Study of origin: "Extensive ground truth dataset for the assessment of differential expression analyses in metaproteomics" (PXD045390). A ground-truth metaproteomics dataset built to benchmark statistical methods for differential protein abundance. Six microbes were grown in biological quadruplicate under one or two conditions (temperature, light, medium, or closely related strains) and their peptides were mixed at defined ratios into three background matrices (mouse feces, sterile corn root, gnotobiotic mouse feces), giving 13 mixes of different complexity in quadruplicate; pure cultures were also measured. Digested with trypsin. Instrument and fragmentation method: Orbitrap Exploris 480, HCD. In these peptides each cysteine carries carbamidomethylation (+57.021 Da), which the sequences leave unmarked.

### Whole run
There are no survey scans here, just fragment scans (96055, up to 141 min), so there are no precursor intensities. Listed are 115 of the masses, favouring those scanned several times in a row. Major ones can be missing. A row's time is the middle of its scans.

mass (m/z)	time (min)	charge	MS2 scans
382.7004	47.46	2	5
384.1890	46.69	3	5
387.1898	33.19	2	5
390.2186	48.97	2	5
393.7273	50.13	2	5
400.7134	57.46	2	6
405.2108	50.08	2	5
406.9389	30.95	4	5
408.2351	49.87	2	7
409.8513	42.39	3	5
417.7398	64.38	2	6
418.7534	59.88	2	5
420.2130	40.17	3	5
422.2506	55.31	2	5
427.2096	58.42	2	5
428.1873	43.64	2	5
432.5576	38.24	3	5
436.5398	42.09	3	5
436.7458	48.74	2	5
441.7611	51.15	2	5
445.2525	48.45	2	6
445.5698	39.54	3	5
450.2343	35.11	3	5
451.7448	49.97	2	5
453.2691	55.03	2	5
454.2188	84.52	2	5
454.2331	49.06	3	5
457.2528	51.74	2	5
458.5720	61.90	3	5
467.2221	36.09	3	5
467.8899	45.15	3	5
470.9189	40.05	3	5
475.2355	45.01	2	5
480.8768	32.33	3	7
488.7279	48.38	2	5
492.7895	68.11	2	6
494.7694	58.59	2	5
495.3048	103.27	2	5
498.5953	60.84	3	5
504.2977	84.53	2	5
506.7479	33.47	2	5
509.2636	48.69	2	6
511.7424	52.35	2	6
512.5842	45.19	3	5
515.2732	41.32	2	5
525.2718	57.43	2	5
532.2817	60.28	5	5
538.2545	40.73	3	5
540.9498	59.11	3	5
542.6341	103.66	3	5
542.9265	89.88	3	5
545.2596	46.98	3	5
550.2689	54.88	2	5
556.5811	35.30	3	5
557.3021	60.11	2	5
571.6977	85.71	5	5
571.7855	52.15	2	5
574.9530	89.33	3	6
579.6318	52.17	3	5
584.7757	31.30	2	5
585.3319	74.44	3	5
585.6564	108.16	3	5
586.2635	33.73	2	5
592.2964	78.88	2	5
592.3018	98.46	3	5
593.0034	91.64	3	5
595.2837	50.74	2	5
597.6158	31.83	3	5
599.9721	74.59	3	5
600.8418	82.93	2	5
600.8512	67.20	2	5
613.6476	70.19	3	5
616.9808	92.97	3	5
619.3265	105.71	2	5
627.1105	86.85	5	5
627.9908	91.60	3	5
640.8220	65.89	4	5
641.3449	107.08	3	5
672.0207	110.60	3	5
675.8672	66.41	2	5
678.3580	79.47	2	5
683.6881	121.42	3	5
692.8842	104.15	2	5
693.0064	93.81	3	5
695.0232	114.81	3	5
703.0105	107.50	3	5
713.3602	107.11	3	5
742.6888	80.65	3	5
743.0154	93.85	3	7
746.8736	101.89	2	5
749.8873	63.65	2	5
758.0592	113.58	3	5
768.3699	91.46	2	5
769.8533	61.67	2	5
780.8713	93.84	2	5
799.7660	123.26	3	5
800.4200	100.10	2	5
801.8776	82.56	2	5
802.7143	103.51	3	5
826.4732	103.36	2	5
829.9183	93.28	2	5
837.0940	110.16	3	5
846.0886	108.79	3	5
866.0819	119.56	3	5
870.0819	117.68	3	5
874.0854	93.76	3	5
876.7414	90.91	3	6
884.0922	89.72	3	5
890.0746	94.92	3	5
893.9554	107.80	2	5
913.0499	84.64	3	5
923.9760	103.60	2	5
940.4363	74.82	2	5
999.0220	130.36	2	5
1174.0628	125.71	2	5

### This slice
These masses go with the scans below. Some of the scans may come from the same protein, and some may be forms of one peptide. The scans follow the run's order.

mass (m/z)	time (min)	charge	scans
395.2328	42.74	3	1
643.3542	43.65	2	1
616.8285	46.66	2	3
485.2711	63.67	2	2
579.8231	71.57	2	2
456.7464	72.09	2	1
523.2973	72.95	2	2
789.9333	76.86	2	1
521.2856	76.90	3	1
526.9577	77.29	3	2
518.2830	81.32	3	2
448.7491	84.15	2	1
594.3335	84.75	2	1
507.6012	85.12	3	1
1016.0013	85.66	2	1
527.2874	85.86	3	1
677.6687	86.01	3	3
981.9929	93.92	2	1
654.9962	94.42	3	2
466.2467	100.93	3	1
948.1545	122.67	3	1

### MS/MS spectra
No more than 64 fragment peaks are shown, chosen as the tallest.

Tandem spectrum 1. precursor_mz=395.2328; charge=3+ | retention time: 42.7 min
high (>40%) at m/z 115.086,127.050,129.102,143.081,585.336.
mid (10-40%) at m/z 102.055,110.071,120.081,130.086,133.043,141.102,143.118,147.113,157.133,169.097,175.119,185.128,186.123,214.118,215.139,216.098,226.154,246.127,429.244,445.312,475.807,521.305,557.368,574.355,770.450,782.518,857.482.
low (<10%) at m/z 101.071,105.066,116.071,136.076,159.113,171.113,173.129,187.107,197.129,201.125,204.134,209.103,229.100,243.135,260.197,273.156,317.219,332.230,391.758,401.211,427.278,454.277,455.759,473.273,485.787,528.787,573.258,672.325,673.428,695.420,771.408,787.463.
What each peak is:
mz,ion
175.119,y1
585.336,y5
770.450,y7
857.482,y8
429.244,y8^2
485.787,y9^2
521.305,y10^2
143.081,b2
214.118,b3
695.420,y6-H2O
115.086,a2
186.123,a3
273.156,int SGK
102.055,immonium E
Proposed sequence: AAAISGKPELAR [99%]
Protein: Chemotaxis MotC protein (Motility protein c) (motC, Q1MLD5, Rhizobium johnstonii)

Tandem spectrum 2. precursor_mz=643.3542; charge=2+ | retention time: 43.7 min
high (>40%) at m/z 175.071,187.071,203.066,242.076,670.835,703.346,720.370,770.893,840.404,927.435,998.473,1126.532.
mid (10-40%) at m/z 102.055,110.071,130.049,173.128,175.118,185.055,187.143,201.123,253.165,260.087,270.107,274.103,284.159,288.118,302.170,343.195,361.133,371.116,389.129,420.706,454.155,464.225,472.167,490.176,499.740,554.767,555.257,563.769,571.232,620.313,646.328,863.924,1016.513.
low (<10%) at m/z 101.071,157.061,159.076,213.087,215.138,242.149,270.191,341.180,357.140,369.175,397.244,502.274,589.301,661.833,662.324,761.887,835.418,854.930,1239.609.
What each peak is: none made
Proposed sequence: unidentified
A peptide near this m/z would explain some peaks: DSGETVTIQASHGGSGAQAR, charge 3, m/z 643.64; its peaks: y1 175.118, b2 203.066, b3 260.087, b4 389.129, b5 490.176, y5 502.274, y6 589.301, y7 646.328, y8 703.346, y9 840.404, y10 927.435, y11 998.473, y12 1126.532

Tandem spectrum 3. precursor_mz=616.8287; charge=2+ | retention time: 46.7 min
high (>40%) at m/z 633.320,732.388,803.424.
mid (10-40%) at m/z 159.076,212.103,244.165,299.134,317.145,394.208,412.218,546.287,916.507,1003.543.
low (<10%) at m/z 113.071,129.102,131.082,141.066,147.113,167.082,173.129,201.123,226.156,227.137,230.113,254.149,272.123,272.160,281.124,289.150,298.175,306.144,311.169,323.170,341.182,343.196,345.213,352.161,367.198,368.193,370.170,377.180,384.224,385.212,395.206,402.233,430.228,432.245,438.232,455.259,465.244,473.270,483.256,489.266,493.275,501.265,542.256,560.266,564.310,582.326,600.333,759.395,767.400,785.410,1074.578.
What each peak is:
mz,ion
147.113,y1
244.165,y2
345.213,y3
432.245,y4
489.266,y5
546.287,y6
633.320,y7
732.388,y8
803.424,y9
916.507,y10
1003.543,y11
1074.578,y12
159.076,b2
230.113,b3
317.145,b4
430.228,b5
501.265,b6
600.333,b7
129.102,y1-H2O
226.156,y2-H2O
227.137,y2-NH3
785.410,y9-H2O
141.066,b2-H2O
212.103,b3-H2O
299.134,b4-H2O
412.218,b5-H2O
483.256,b6-H2O
582.326,b7-H2O
131.082,a2
289.150,a4
402.233,a5
473.270,a6
173.129,int SI-CO
201.123,int SI
254.149,int ASI-H2O
272.160,int ASI
343.196,int ASIA
Proposed sequence: GTASIAVSGGSTPK [99%]
Protein: 6-phosphogluconolactonase (pgl, Q1MLA7, Rhizobium johnstonii)

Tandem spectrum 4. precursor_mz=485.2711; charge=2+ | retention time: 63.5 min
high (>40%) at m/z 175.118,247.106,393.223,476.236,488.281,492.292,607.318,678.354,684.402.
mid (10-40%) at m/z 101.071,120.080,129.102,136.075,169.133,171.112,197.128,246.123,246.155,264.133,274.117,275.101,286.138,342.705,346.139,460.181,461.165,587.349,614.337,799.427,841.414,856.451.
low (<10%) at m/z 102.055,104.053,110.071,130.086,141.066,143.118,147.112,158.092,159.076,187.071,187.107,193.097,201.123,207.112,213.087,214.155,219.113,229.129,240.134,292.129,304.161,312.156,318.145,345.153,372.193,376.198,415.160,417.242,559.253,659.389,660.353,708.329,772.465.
What each peak is:
mz,ion
175.118,y1
304.161,y2
417.242,y3
488.281,y4
587.349,y5
684.402,y6
342.705,y6^2
799.427,y7
856.451,y8
171.112,b2
286.138,b3
158.092,y1-NH3
143.118,a2
312.156,int DPV
102.055,immonium E
Proposed sequence: LGDPVALER [99%]
Protein: Thioredoxin (RL4571, Q1MAI4, Rhizobium johnstonii)
Likely interfering peptide: QYADVFAR, charge 2, m/z 485.24; its peaks: y2 246.155, b2 292.129, y3 393.223, y4 492.292, y5 607.318, y6 678.354, y7 841.414

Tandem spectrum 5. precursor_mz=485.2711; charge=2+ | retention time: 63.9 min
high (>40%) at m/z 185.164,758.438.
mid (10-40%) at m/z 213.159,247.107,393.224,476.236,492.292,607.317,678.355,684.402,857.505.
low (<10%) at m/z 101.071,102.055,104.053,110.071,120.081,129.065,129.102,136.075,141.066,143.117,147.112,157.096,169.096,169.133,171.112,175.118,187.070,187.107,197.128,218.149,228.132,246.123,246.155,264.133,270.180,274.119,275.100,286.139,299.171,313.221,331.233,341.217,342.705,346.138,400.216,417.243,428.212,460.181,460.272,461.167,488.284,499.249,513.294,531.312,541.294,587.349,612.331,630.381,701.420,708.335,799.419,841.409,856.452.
The same precursor as scan 4 and at about the same time. Shared peaks include scan 4's y1, y3, y4, y5, y6, y6^2, y7 and y8.
What each peak is:
mz,ion
175.118,y1
417.243,y3
488.284,y4
587.349,y5
684.402,y6
342.705,y6^2
799.419,y7
400.216,y7^2
856.452,y8
171.112,b2
286.139,b3
143.117,a2
102.055,immonium E
Proposed sequence: LGDPVALER [99%]
Protein: Thioredoxin (RL4571, Q1MAI4, Rhizobium johnstonii)
Likely interfering peptide: IVGAVAEIAK, charge 2, m/z 485.80; its peaks: y1 147.112, b2 213.159, y2 218.149, b3 270.180, y3 331.233, b4 341.217, y4 460.272, y5 531.312, y6 630.381, y7 701.420, y8 758.438, y9 857.505

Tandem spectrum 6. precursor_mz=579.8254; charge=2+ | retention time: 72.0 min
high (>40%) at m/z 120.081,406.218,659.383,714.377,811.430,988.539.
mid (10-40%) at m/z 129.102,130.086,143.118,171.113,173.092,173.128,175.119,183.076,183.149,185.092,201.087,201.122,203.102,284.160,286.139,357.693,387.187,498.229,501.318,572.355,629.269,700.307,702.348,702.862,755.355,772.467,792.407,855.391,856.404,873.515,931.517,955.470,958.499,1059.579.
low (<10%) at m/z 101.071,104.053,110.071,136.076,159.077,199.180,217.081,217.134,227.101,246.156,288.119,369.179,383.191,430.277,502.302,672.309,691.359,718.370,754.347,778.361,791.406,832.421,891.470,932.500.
What each peak is:
mz,ion
175.119,y1
246.156,y2
430.277,y4
501.318,y5
572.355,y6
659.383,y7
772.467,y8
873.515,y9
988.539,y10
1059.579,y11
171.113,b2
286.139,b3
387.187,b4
369.179,b4-H2O
143.118,a2
288.119,int ADT
Proposed sequence: VADTLSAAIAAR [99%]
Protein: 6-phosphogluconolactonase (pgl, Q1MLA7, Rhizobium johnstonii)

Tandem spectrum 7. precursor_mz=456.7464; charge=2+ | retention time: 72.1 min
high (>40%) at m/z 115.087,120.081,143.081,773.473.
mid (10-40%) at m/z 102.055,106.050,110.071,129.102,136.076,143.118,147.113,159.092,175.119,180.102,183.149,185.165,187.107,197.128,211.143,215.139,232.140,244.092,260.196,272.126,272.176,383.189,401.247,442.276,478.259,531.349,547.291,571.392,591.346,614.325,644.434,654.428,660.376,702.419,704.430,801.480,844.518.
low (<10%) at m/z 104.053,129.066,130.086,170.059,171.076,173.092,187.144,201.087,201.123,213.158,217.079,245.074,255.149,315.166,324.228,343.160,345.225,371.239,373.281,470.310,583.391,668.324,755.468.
What each peak is:
mz,ion
106.050,y1
547.291,b5
660.376,b6
104.053,immonium M
120.081,immonium F
Proposed sequence: KLSAM(ox)LFS [90%]
Protein: Thioredoxin (RL4571, Q1MAI4, Rhizobium johnstonii)
Likely interfering peptide: AGDVILIGR, charge 2, m/z 457.28; its peaks: b2 129.066, y1 175.119, y2 232.140, b3 244.092, b4 343.160, y3 345.225, y5 571.392

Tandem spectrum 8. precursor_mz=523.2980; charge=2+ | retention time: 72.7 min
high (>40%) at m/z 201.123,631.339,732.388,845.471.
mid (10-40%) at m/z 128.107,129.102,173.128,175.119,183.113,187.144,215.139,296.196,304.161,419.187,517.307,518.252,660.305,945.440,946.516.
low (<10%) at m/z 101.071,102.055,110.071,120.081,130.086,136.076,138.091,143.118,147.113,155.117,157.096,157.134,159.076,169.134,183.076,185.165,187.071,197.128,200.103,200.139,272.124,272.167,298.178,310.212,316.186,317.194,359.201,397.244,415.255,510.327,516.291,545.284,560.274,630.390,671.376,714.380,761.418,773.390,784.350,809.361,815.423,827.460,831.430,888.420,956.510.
What each peak is:
mz,ion
175.119,y1
304.161,y2
419.187,y3
518.252,y4
631.339,y5
732.388,y6
845.471,y7
946.516,y8
201.123,b2
415.255,b4
714.380,y6-H2O
827.460,y7-H2O
183.113,b2-H2O
296.196,b3-H2O
397.244,b4-H2O
510.327,b5-H2O
173.128,a2
187.144,int TI-CO
197.128,int TI-H2O
215.139,int TI
298.178,int TIT-H2O
316.186,int TIT
102.055,immonium E
Proposed sequence: VTITLVDER [99%]
Protein: 6-phosphogluconolactonase (pgl, Q1MLA7, Rhizobium johnstonii)
Likely interfering peptide: VGDIDWSPR, charge 2, m/z 522.76; its peaks: b2 157.096, b3 272.124, y3 359.201, y4 545.284, y5 660.305, y6 773.390, y7 888.420, y8 945.440

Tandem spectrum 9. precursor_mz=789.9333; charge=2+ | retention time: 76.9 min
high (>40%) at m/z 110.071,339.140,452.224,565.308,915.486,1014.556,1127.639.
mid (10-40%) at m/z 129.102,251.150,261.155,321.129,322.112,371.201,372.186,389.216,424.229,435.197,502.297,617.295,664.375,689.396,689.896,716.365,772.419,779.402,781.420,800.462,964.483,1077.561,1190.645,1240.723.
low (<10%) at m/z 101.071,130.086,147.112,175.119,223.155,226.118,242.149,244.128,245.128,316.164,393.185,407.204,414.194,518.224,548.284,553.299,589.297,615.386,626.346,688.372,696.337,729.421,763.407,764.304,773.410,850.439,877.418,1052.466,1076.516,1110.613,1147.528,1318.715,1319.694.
What each peak is:
mz,ion
147.112,y1
261.155,y2
389.216,y3
502.297,y4
615.386,y5
729.421,y6
800.462,y7
915.486,y8
1014.556,y9
1127.639,y10
1240.723,y11
689.396,y12^2
339.140,b3
452.224,b4
565.308,b5
664.375,b6
779.402,b7
850.439,b8
964.483,b9
1077.561,b10
1190.645,b11
1318.715,b12
129.102,y1-H2O
130.086,y1-NH3
244.128,y2-NH3
371.201,y3-H2O
372.186,y3-NH3
1110.613,y10-NH3
321.129,b3-H2O
322.112,b3-NH3
435.197,b4-NH3
548.284,b5-NH3
424.229,a4
781.420,precursor-NH3^2
223.155,int HL-CO
242.149,int LQ
251.150,int HL
101.071,immonium Q
110.071,immonium H
689.896,y12^2 iso1
Proposed sequence: SNHLLVDANLLQNK [99%]
Protein: 6-phosphogluconolactonase (pgl, Q1MLA7, Rhizobium johnstonii)

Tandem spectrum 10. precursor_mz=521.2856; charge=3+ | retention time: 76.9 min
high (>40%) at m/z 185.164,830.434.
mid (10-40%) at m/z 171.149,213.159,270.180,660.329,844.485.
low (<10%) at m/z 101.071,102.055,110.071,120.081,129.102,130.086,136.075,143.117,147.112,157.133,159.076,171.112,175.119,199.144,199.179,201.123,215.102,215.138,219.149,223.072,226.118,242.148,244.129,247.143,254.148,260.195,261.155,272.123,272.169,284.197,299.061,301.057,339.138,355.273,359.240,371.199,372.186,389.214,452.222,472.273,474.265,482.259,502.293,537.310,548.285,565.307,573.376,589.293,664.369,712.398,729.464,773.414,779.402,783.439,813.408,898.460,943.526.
What each peak is:
mz,ion
147.112,y1
261.155,y2
389.214,y3
502.293,y4
712.398,y6
783.439,y7
898.460,y8
339.138,b3
452.222,b4
565.307,b5
664.369,b6
779.402,b7
129.102,y1-H2O
130.086,y1-NH3
244.129,y2-NH3
371.199,y3-H2O
372.186,y3-NH3
548.285,b5-NH3
537.310,a5
101.071,immonium Q
110.071,immonium H
Proposed sequence: SNHLLVDAN(-nh3)LLQNK [40%]
Protein: 6-phosphogluconolactonase (pgl, Q1MLA7, Rhizobium johnstonii), if the peptide is right

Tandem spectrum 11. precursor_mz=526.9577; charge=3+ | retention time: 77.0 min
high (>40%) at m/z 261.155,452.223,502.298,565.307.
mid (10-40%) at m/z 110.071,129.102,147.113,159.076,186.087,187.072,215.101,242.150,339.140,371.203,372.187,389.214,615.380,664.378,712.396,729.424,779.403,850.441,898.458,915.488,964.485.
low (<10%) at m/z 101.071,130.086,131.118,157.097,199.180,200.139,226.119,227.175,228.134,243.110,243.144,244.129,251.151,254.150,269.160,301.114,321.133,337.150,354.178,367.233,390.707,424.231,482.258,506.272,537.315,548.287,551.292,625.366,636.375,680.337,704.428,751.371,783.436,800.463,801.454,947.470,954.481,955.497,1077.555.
The same neutral mass as scan 9, in a different charge state and at about the same time. Recurring here: scan 9's y1, y2, y3, y4, y5, y6, y7 and y8.
What each peak is:
mz,ion
147.113,y1
261.155,y2
389.214,y3
502.298,y4
615.380,y5
729.424,y6
800.463,y7
915.488,y8
339.140,b3
452.223,b4
565.307,b5
664.378,b6
779.403,b7
850.441,b8
964.485,b9
1077.555,b10
129.102,y1-H2O
130.086,y1-NH3
243.144,y2-H2O
244.129,y2-NH3
371.203,y3-H2O
372.187,y3-NH3
712.396,y6-NH3
783.436,y7-NH3
898.458,y8-NH3
321.133,b3-H2O
548.287,b5-NH3
424.231,a4
537.315,a5
159.076,int DA-CO
186.087,int AN
187.072,int DA
199.180,int LL-CO
200.139,int NL-CO
215.101,int VD
227.175,int LL
228.134,int NL
242.150,int LQ
243.110,int QN
251.151,int HL
301.114,int DAN
101.071,immonium Q
110.071,immonium H
Proposed sequence: SNHLLVDANLLQNK [99%]
Protein: 6-phosphogluconolactonase (pgl, Q1MLA7, Rhizobium johnstonii)

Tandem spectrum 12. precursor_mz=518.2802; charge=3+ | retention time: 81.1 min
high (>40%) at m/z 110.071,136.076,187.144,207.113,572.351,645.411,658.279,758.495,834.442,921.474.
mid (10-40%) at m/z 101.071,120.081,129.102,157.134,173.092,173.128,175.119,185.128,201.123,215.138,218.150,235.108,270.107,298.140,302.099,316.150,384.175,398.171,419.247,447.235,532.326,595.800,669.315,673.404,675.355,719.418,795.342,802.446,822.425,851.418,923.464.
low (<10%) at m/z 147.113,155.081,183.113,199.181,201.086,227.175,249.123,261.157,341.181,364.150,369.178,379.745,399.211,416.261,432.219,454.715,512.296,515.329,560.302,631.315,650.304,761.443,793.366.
What each peak is:
mz,ion
175.119,y1
419.247,y3
532.326,y4
645.411,y5
758.495,y6
658.279,b6
795.342,b7
398.171,b7^2
454.715,b8^2
110.071,immonium H
Proposed sequence: RDEAADHLLLIMR [99%]
Protein: Thioredoxin (RL4571, Q1MAI4, Rhizobium johnstonii)
Likely interfering peptide: LSDFGVQLR, charge 2, m/z 517.78; its peaks: b2 201.123, b3 316.150, y3 416.261, y4 515.329, y5 572.351, y6 719.418, y7 834.442, y8 921.474

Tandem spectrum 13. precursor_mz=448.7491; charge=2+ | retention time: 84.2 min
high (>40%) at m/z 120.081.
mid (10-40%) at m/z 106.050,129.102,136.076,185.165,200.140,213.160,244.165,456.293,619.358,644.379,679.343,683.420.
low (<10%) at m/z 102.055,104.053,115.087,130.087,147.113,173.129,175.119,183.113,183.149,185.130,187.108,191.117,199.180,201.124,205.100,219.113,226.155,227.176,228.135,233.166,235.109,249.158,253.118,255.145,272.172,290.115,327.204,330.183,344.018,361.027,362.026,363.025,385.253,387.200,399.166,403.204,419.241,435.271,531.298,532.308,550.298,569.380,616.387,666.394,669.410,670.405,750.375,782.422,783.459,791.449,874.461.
Against scan 7, this peptide measures about 15.99 Da lighter. The peaks in common include scan 7's y1. Moved by the same mass: scan 7's b5 to 531.298, b6 to 644.379.
What each peak is:
mz,ion
106.050,y1
253.118,y2
531.298,b5
644.379,b6
791.449,b7
235.109,y2-H2O
616.387,a6
290.115,int SAM
403.204,int LSAM
104.053,immonium M
120.081,immonium F
Proposed sequence: KLSAMLFS [85%]
Protein: Thioredoxin (RL4571, Q1MAI4, Rhizobium johnstonii)

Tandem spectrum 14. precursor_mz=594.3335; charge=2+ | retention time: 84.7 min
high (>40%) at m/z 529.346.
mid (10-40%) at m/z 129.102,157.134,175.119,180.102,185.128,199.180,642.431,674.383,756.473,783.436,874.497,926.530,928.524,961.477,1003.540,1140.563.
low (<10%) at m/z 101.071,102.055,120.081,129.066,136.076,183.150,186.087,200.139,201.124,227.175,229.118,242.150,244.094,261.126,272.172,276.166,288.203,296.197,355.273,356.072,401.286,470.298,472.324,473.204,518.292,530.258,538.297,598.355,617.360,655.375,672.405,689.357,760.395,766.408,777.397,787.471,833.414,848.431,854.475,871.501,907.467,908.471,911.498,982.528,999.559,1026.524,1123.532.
What each peak is:
mz,ion
175.119,y1
276.166,y2
518.292,y4
617.360,y5
674.383,y6
787.471,y7
874.497,y8
1003.540,y9
185.128,b2
157.134,a2
102.055,immonium E
Proposed sequence: ALESLGVLETR [99%]
Protein: GntR family transcriptional regulator (pRL120325, Q1M4D6, Rhizobium johnstonii)
Likely interfering peptide: KLLDQGQAGDNIGALIR, charge 3, m/z 594.67; its peaks: y2 288.203, y3 401.286, b4 470.298, y4 472.324, y5 529.346, b5 598.355, y6 642.431, b6 655.375, y7 756.473, b7 783.436, b8 854.475, y8 871.501, b9 911.498, y9 928.524, y10 999.559, b10 1026.524, b11 1140.563

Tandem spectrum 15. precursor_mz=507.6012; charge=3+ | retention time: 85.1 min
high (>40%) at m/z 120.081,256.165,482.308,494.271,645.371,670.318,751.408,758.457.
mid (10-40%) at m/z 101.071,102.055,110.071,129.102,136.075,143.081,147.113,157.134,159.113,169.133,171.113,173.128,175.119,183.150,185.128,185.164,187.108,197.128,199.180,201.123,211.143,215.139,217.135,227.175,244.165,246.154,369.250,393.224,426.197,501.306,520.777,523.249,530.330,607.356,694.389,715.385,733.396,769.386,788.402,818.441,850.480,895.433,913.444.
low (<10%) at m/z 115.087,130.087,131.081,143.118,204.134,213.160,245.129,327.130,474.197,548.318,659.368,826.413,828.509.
What each peak is:
mz,ion
147.113,y1
659.368,y5
788.402,y6
185.128,b2
733.396,b7
129.102,y1-H2O
130.087,y1-NH3
715.385,b7-H2O
157.134,a2
102.055,immonium E
136.075,immonium Y
Proposed sequence: AIYAEKGEPCRVK [30%]
Protein: TET-Associated Glycosyltransferase domain-containing protein (BatF92_17970, A0A679HJJ3, Bacteroides thetaiotaomicron), if the peptide is right

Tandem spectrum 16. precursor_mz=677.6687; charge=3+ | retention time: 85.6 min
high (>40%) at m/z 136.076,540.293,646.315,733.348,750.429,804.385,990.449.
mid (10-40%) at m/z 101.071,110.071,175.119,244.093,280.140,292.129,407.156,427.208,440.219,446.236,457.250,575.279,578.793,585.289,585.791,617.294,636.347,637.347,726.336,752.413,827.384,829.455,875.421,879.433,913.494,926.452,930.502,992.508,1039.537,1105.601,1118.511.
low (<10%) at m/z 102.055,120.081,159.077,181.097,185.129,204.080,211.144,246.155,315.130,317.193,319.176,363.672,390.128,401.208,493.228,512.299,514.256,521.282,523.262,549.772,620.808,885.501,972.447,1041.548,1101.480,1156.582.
What each peak is:
mz,ion
175.119,y1
246.155,y2
317.193,y3
446.236,y4
575.279,y5
646.315,y6
733.348,y7
804.385,y8
875.421,y9
990.449,y10
1118.511,y11
280.140,b3
427.208,b4
540.293,b5
637.347,b6
319.176,b6^2
750.429,b7
913.494,b8
457.250,b8^2
1041.548,b9
521.282,b9^2
1156.582,b10
578.793,b10^2
972.447,y10-H2O
1101.480,y11-NH3
512.299,a5
885.501,a8
159.077,int AS
211.144,int LP
244.093,int QD
292.129,int YQ
315.130,int QDA
407.156,int YQD
617.294,int PLYQD
101.071,immonium Q
102.055,immonium E
110.071,immonium H
120.081,immonium F
136.076,immonium Y
Proposed sequence: AAHFLPLYQDAASAEEAAR [99%]
Protein: 6-phosphogluconolactonase (pgl, Q1MLA7, Rhizobium johnstonii)
Likely interfering peptide: HSLGQLNELIVTPDMHAR, charge 3, m/z 677.69; its peaks: y4 514.256, b5 523.262, b6 636.347, y6 726.336, y7 827.384, b8 879.433, y8 926.452, y9 1039.537, b10 1105.601

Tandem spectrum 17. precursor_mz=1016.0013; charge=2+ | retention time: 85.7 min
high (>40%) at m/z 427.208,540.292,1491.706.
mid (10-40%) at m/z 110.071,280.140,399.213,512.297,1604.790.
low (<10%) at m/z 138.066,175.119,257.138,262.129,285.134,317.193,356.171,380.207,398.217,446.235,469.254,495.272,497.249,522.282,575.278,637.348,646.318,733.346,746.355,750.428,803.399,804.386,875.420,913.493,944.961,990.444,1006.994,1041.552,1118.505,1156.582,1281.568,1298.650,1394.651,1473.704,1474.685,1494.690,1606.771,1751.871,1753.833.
The same neutral mass as scan 16, at another charge and at about the same time. Shared peaks include that scan's y4, y5, y6, y7, y8, y9, y10 and y11.
What each peak is:
mz,ion
175.119,y1
317.193,y3
446.235,y4
575.278,y5
646.318,y6
733.346,y7
804.386,y8
875.420,y9
990.444,y10
1118.505,y11
1281.568,y12
1394.651,y13
1491.706,y14
746.355,y14^2
1604.790,y15
1751.871,y16
944.961,y17^2
280.140,b3
427.208,b4
540.292,b5
637.348,b6
750.428,b7
913.493,b8
1041.552,b9
1156.582,b10
1298.650,b12
1473.704,y14-H2O
1474.685,y14-NH3
262.129,b3-H2O
522.282,b5-H2O
399.213,a4
512.297,a5
1006.994,precursor-H2O^2
257.138,int HF-CO
285.134,int HF
356.171,int AHF
398.217,int HFL
469.254,int AHFL
495.272,int HFLP
110.071,immonium H
Proposed sequence: AAHFLPLYQDAASAEEAAR [99%]
Protein: 6-phosphogluconolactonase (pgl, Q1MLA7, Rhizobium johnstonii)

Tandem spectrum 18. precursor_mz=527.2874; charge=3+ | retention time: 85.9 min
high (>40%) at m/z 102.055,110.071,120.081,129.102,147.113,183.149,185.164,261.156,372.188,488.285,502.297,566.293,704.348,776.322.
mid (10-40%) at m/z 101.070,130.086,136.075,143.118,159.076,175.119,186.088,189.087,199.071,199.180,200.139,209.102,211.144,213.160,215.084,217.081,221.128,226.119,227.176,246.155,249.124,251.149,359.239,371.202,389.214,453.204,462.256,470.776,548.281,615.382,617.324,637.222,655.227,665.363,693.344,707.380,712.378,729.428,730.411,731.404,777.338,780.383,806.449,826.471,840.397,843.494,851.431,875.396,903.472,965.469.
Compared with scan 9, this peptide measures about 0.99 Da heavier. Shared peaks include that scan's y1, y2, y3, y4, y5 and y6. Moved by the same mass: that scan's b4 to 453.204, b5 to 566.293, b6 to 665.363, b7 to 780.383, b8 to 851.431.
What each peak is:
mz,ion
147.113,y1
261.156,y2
389.214,y3
502.297,y4
615.382,y5
729.428,y6
453.204,b4
566.293,b5
665.363,b6
780.383,b7
851.431,b8
965.469,b9
129.102,y1-H2O
130.086,y1-NH3
371.202,y3-H2O
372.188,y3-NH3
548.281,b5-H2O
101.070,immonium Q
110.071,immonium H
Proposed sequence: SN(deam)HLLVDANLLQNK [95%]
Protein: 6-phosphogluconolactonase (pgl, Q1MLA7, Rhizobium johnstonii)

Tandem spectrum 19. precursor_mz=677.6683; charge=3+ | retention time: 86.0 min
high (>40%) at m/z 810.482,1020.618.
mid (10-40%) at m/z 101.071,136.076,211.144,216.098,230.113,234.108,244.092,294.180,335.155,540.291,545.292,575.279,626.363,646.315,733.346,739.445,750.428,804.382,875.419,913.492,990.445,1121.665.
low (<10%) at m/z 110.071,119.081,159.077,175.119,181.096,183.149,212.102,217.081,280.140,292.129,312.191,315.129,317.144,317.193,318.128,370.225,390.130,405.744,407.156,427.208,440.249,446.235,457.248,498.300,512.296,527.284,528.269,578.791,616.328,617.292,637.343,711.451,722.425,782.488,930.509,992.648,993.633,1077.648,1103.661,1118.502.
Same precursor as scan 16 and at about the same time. Shared peaks include scan 16's y4, y5, y6, y7, y8, y9, y10 and y11.
What each peak is:
mz,ion
175.119,y1
317.193,y3
446.235,y4
575.279,y5
646.315,y6
733.346,y7
804.382,y8
875.419,y9
990.445,y10
1118.502,y11
280.140,b3
427.208,b4
540.291,b5
637.343,b6
750.428,b7
913.492,b8
457.248,b8^2
578.791,b10^2
512.296,a5
212.102,int AAS-H2O
230.113,int AAS
315.129,int QDA
407.156,int YQD
617.292,int PLYQD
101.071,immonium Q
110.071,immonium H
136.076,immonium Y
Proposed sequence: AAHFLPLYQDAASAEEAAR [99%]
Protein: 6-phosphogluconolactonase (pgl, Q1MLA7, Rhizobium johnstonii)
Likely interfering peptide: RVEIQIAPITQS, charge 2, m/z 677.89; its peaks: y2 234.108, y3 335.155, b4 498.300, y5 545.292, y6 616.328, b5 626.363, b6 739.445, b7 810.482, b9 1020.618, b10 1121.665

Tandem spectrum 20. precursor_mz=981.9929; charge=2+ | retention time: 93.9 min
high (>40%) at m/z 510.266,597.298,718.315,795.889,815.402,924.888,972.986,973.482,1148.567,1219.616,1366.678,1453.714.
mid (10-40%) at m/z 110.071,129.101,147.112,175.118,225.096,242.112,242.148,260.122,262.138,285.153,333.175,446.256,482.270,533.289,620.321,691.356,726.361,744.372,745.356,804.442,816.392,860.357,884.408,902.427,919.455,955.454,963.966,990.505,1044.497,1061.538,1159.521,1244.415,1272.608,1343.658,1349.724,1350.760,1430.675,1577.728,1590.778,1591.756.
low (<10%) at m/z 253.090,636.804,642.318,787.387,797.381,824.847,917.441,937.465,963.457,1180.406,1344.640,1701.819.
What each peak is:
mz,ion
147.112,y1
262.138,y2
333.175,y3
446.256,y4
533.289,y5
620.321,y6
691.356,y7
804.442,y8
919.455,y9
990.505,y10
1061.538,y11
1148.567,y12
1219.616,y13
1366.678,y14
1453.714,y15
1590.778,y16
795.889,y16^2
260.122,b3
510.266,b5
597.298,b6
744.372,b7
815.402,b8
902.427,b9
973.482,b10
1044.497,b11
1159.521,b12
1272.608,b13
636.804,b13^2
1343.658,b14
1430.675,b15
1701.819,b18
129.101,y1-H2O
787.387,y16-NH3^2
937.465,y19-H2O^2
242.112,b3-H2O
726.361,b7-H2O
797.381,b8-H2O
884.408,b9-H2O
955.454,b10-H2O
482.270,a5
972.986,precursor-H2O^2
225.096,int HS
110.071,immonium H
Proposed sequence: ASTLHSFASAADLASSLADK [99%]
Protein: 6-phosphogluconolactonase (pgl, Q1MLA7, Rhizobium johnstonii)

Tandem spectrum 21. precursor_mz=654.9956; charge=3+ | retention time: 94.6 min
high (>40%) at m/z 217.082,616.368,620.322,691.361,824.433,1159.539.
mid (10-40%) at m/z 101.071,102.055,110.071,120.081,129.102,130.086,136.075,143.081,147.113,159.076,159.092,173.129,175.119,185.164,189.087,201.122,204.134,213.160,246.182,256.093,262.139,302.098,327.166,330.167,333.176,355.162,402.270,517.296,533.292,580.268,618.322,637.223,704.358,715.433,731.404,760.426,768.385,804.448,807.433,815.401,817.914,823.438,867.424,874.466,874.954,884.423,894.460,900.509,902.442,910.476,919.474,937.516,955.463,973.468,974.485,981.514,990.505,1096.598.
Same neutral mass as scan 20, in a different charge state. The peaks in common include scan 20's y2, y3, y5, y6, y7, y8, y9 and y10.
What each peak is:
mz,ion
147.113,y1
262.139,y2
333.176,y3
533.292,y5
620.322,y6
691.361,y7
804.448,y8
919.474,y9
990.505,y10
159.076,b2
815.401,b8
902.442,b9
973.468,b10
1159.539,b12
580.268,b12^2
129.102,y1-H2O
130.086,y1-NH3
884.423,b9-H2O
955.463,b10-H2O
143.081,int AA
173.129,int SL-CO
189.087,int ST
201.122,int SL
110.071,immonium H
120.081,immonium F
Proposed sequence: ASTLHSFASAADLASSLADK [99%]
Protein: 6-phosphogluconolactonase (pgl, Q1MLA7, Rhizobium johnstonii)

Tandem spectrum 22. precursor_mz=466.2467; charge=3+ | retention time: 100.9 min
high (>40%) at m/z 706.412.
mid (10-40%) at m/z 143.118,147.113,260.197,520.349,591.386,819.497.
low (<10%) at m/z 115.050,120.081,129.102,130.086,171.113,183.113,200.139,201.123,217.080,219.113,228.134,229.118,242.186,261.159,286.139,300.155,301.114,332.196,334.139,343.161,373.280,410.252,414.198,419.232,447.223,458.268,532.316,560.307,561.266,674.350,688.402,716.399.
What each peak is:
mz,ion
532.316,y9-H2O^2
217.080,a2
Proposed sequence: DEAADHLLLIMR [60%] or AFSITEM(ox)VELLK [15%]
The fragments do not clearly separate these candidates.
Protein: Thioredoxin (RL4571, Q1MAI4, Rhizobium johnstonii), if the peptide is right

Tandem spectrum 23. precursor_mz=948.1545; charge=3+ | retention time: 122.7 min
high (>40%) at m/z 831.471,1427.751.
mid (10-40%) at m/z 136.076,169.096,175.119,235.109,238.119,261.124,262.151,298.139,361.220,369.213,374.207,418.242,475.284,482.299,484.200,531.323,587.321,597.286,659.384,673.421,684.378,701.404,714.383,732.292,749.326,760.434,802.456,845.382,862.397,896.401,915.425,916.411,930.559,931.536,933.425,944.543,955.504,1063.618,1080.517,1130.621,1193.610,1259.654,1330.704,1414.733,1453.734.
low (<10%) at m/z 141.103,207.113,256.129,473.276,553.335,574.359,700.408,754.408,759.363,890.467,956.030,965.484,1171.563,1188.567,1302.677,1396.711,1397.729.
What each peak is:
mz,ion
175.119,y1
262.151,y2
361.220,y3
418.242,y4
531.323,y5
659.384,y6
760.434,y7
831.471,y8
944.543,y9
1130.621,y11
1259.654,y12
1330.704,y13
1427.751,y14
714.383,y14^2
235.109,b2
862.397,b8
933.425,b9
1188.567,b12
1414.733,b14
732.292,b7-NH3
845.382,b8-NH3
915.425,b9-H2O
916.411,b9-NH3
1396.711,b14-H2O
207.113,a2
141.103,int AP-CO
169.096,int AP
238.119,int PGT-H2O
256.129,int PGT
298.139,int PAE
369.213,int PGTL
482.299,int PGTLL
597.286,int PAEGEL
136.076,immonium Y
Proposed sequence: AYIDDNGLAPGTLLPAEGELATQLGVSR at M+1 [99%]
Protein: GntR family transcriptional regulator (pRL120325, Q1M4D6, Rhizobium johnstonii)

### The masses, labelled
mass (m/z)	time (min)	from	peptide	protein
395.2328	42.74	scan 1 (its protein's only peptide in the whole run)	AAAISGKPELAR	motC (rests on one peptide)
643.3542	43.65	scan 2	no label	-
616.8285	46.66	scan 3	GTASIAVSGGSTPK	pgl
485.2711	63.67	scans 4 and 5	LGDPVALER	Thioredoxin (Q1MAI4)
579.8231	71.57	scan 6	VADTLSAAIAAR	pgl
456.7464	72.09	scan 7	KLSAM(ox)LFS	Thioredoxin (Q1MAI4)
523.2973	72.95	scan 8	VTITLVDER	pgl
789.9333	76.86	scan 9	SNHLLVDANLLQNK	pgl
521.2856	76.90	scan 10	SNHLLVDAN(-nh3)LLQNK (only a guess)	pgl, if the peptide is right
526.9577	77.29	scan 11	SNHLLVDANLLQNK	pgl
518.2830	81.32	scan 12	RDEAADHLLLIMR	Thioredoxin (Q1MAI4)
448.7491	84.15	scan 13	KLSAMLFS	Thioredoxin (Q1MAI4)
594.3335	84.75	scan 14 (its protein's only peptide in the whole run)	ALESLGVLETR	GntR family transcriptional regulator (Q1M4D6) (rests on one peptide)
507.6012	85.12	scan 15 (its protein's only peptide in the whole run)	AIYAEKGEPCRVK (only a guess)	TET-Associated Glycosyltransferase domain-containing protein (A0A679HJJ3), if the peptide is right (rests on one peptide)
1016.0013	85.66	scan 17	AAHFLPLYQDAASAEEAAR	pgl
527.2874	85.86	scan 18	SN(deam)HLLVDANLLQNK	pgl
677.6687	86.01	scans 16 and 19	AAHFLPLYQDAASAEEAAR	pgl
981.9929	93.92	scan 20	ASTLHSFASAADLASSLADK	pgl
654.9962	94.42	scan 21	ASTLHSFASAADLASSLADK	pgl
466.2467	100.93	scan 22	DEAADHLLLIMR (uncertain)	Thioredoxin (Q1MAI4), if the peptide is right
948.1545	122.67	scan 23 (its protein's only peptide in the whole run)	AYIDDNGLAPGTLLPAEGELATQLGVSR at M+1	GntR family transcriptional regulator (Q1M4D6) (rests on one peptide)

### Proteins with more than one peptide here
- Scans 3, 6, 8, 9, 11, 16, 17, 18, 19, 20 and 21: 6 peptides of 6-phosphogluconolactonase (pgl, Q1MLA7, Rhizobium johnstonii). These scans cover residues 2-47, 63-71, 80-93 and 96-114 of its 232 residues. Scan 10 may belong here too.
- Scans 4, 5, 7, 12 and 13: 3 peptides of Thioredoxin (RL4571, Q1MAI4, Rhizobium johnstonii). These scans cover residues 238-246, 271-283 and 317-324 of its 324 residues. Scan 22 may belong here too.
- Scans 14 and 23: 2 peptides of GntR family transcriptional regulator (pRL120325, Q1M4D6, Rhizobium johnstonii). These scans cover residues 25-52 and 61-71 of its 247 residues.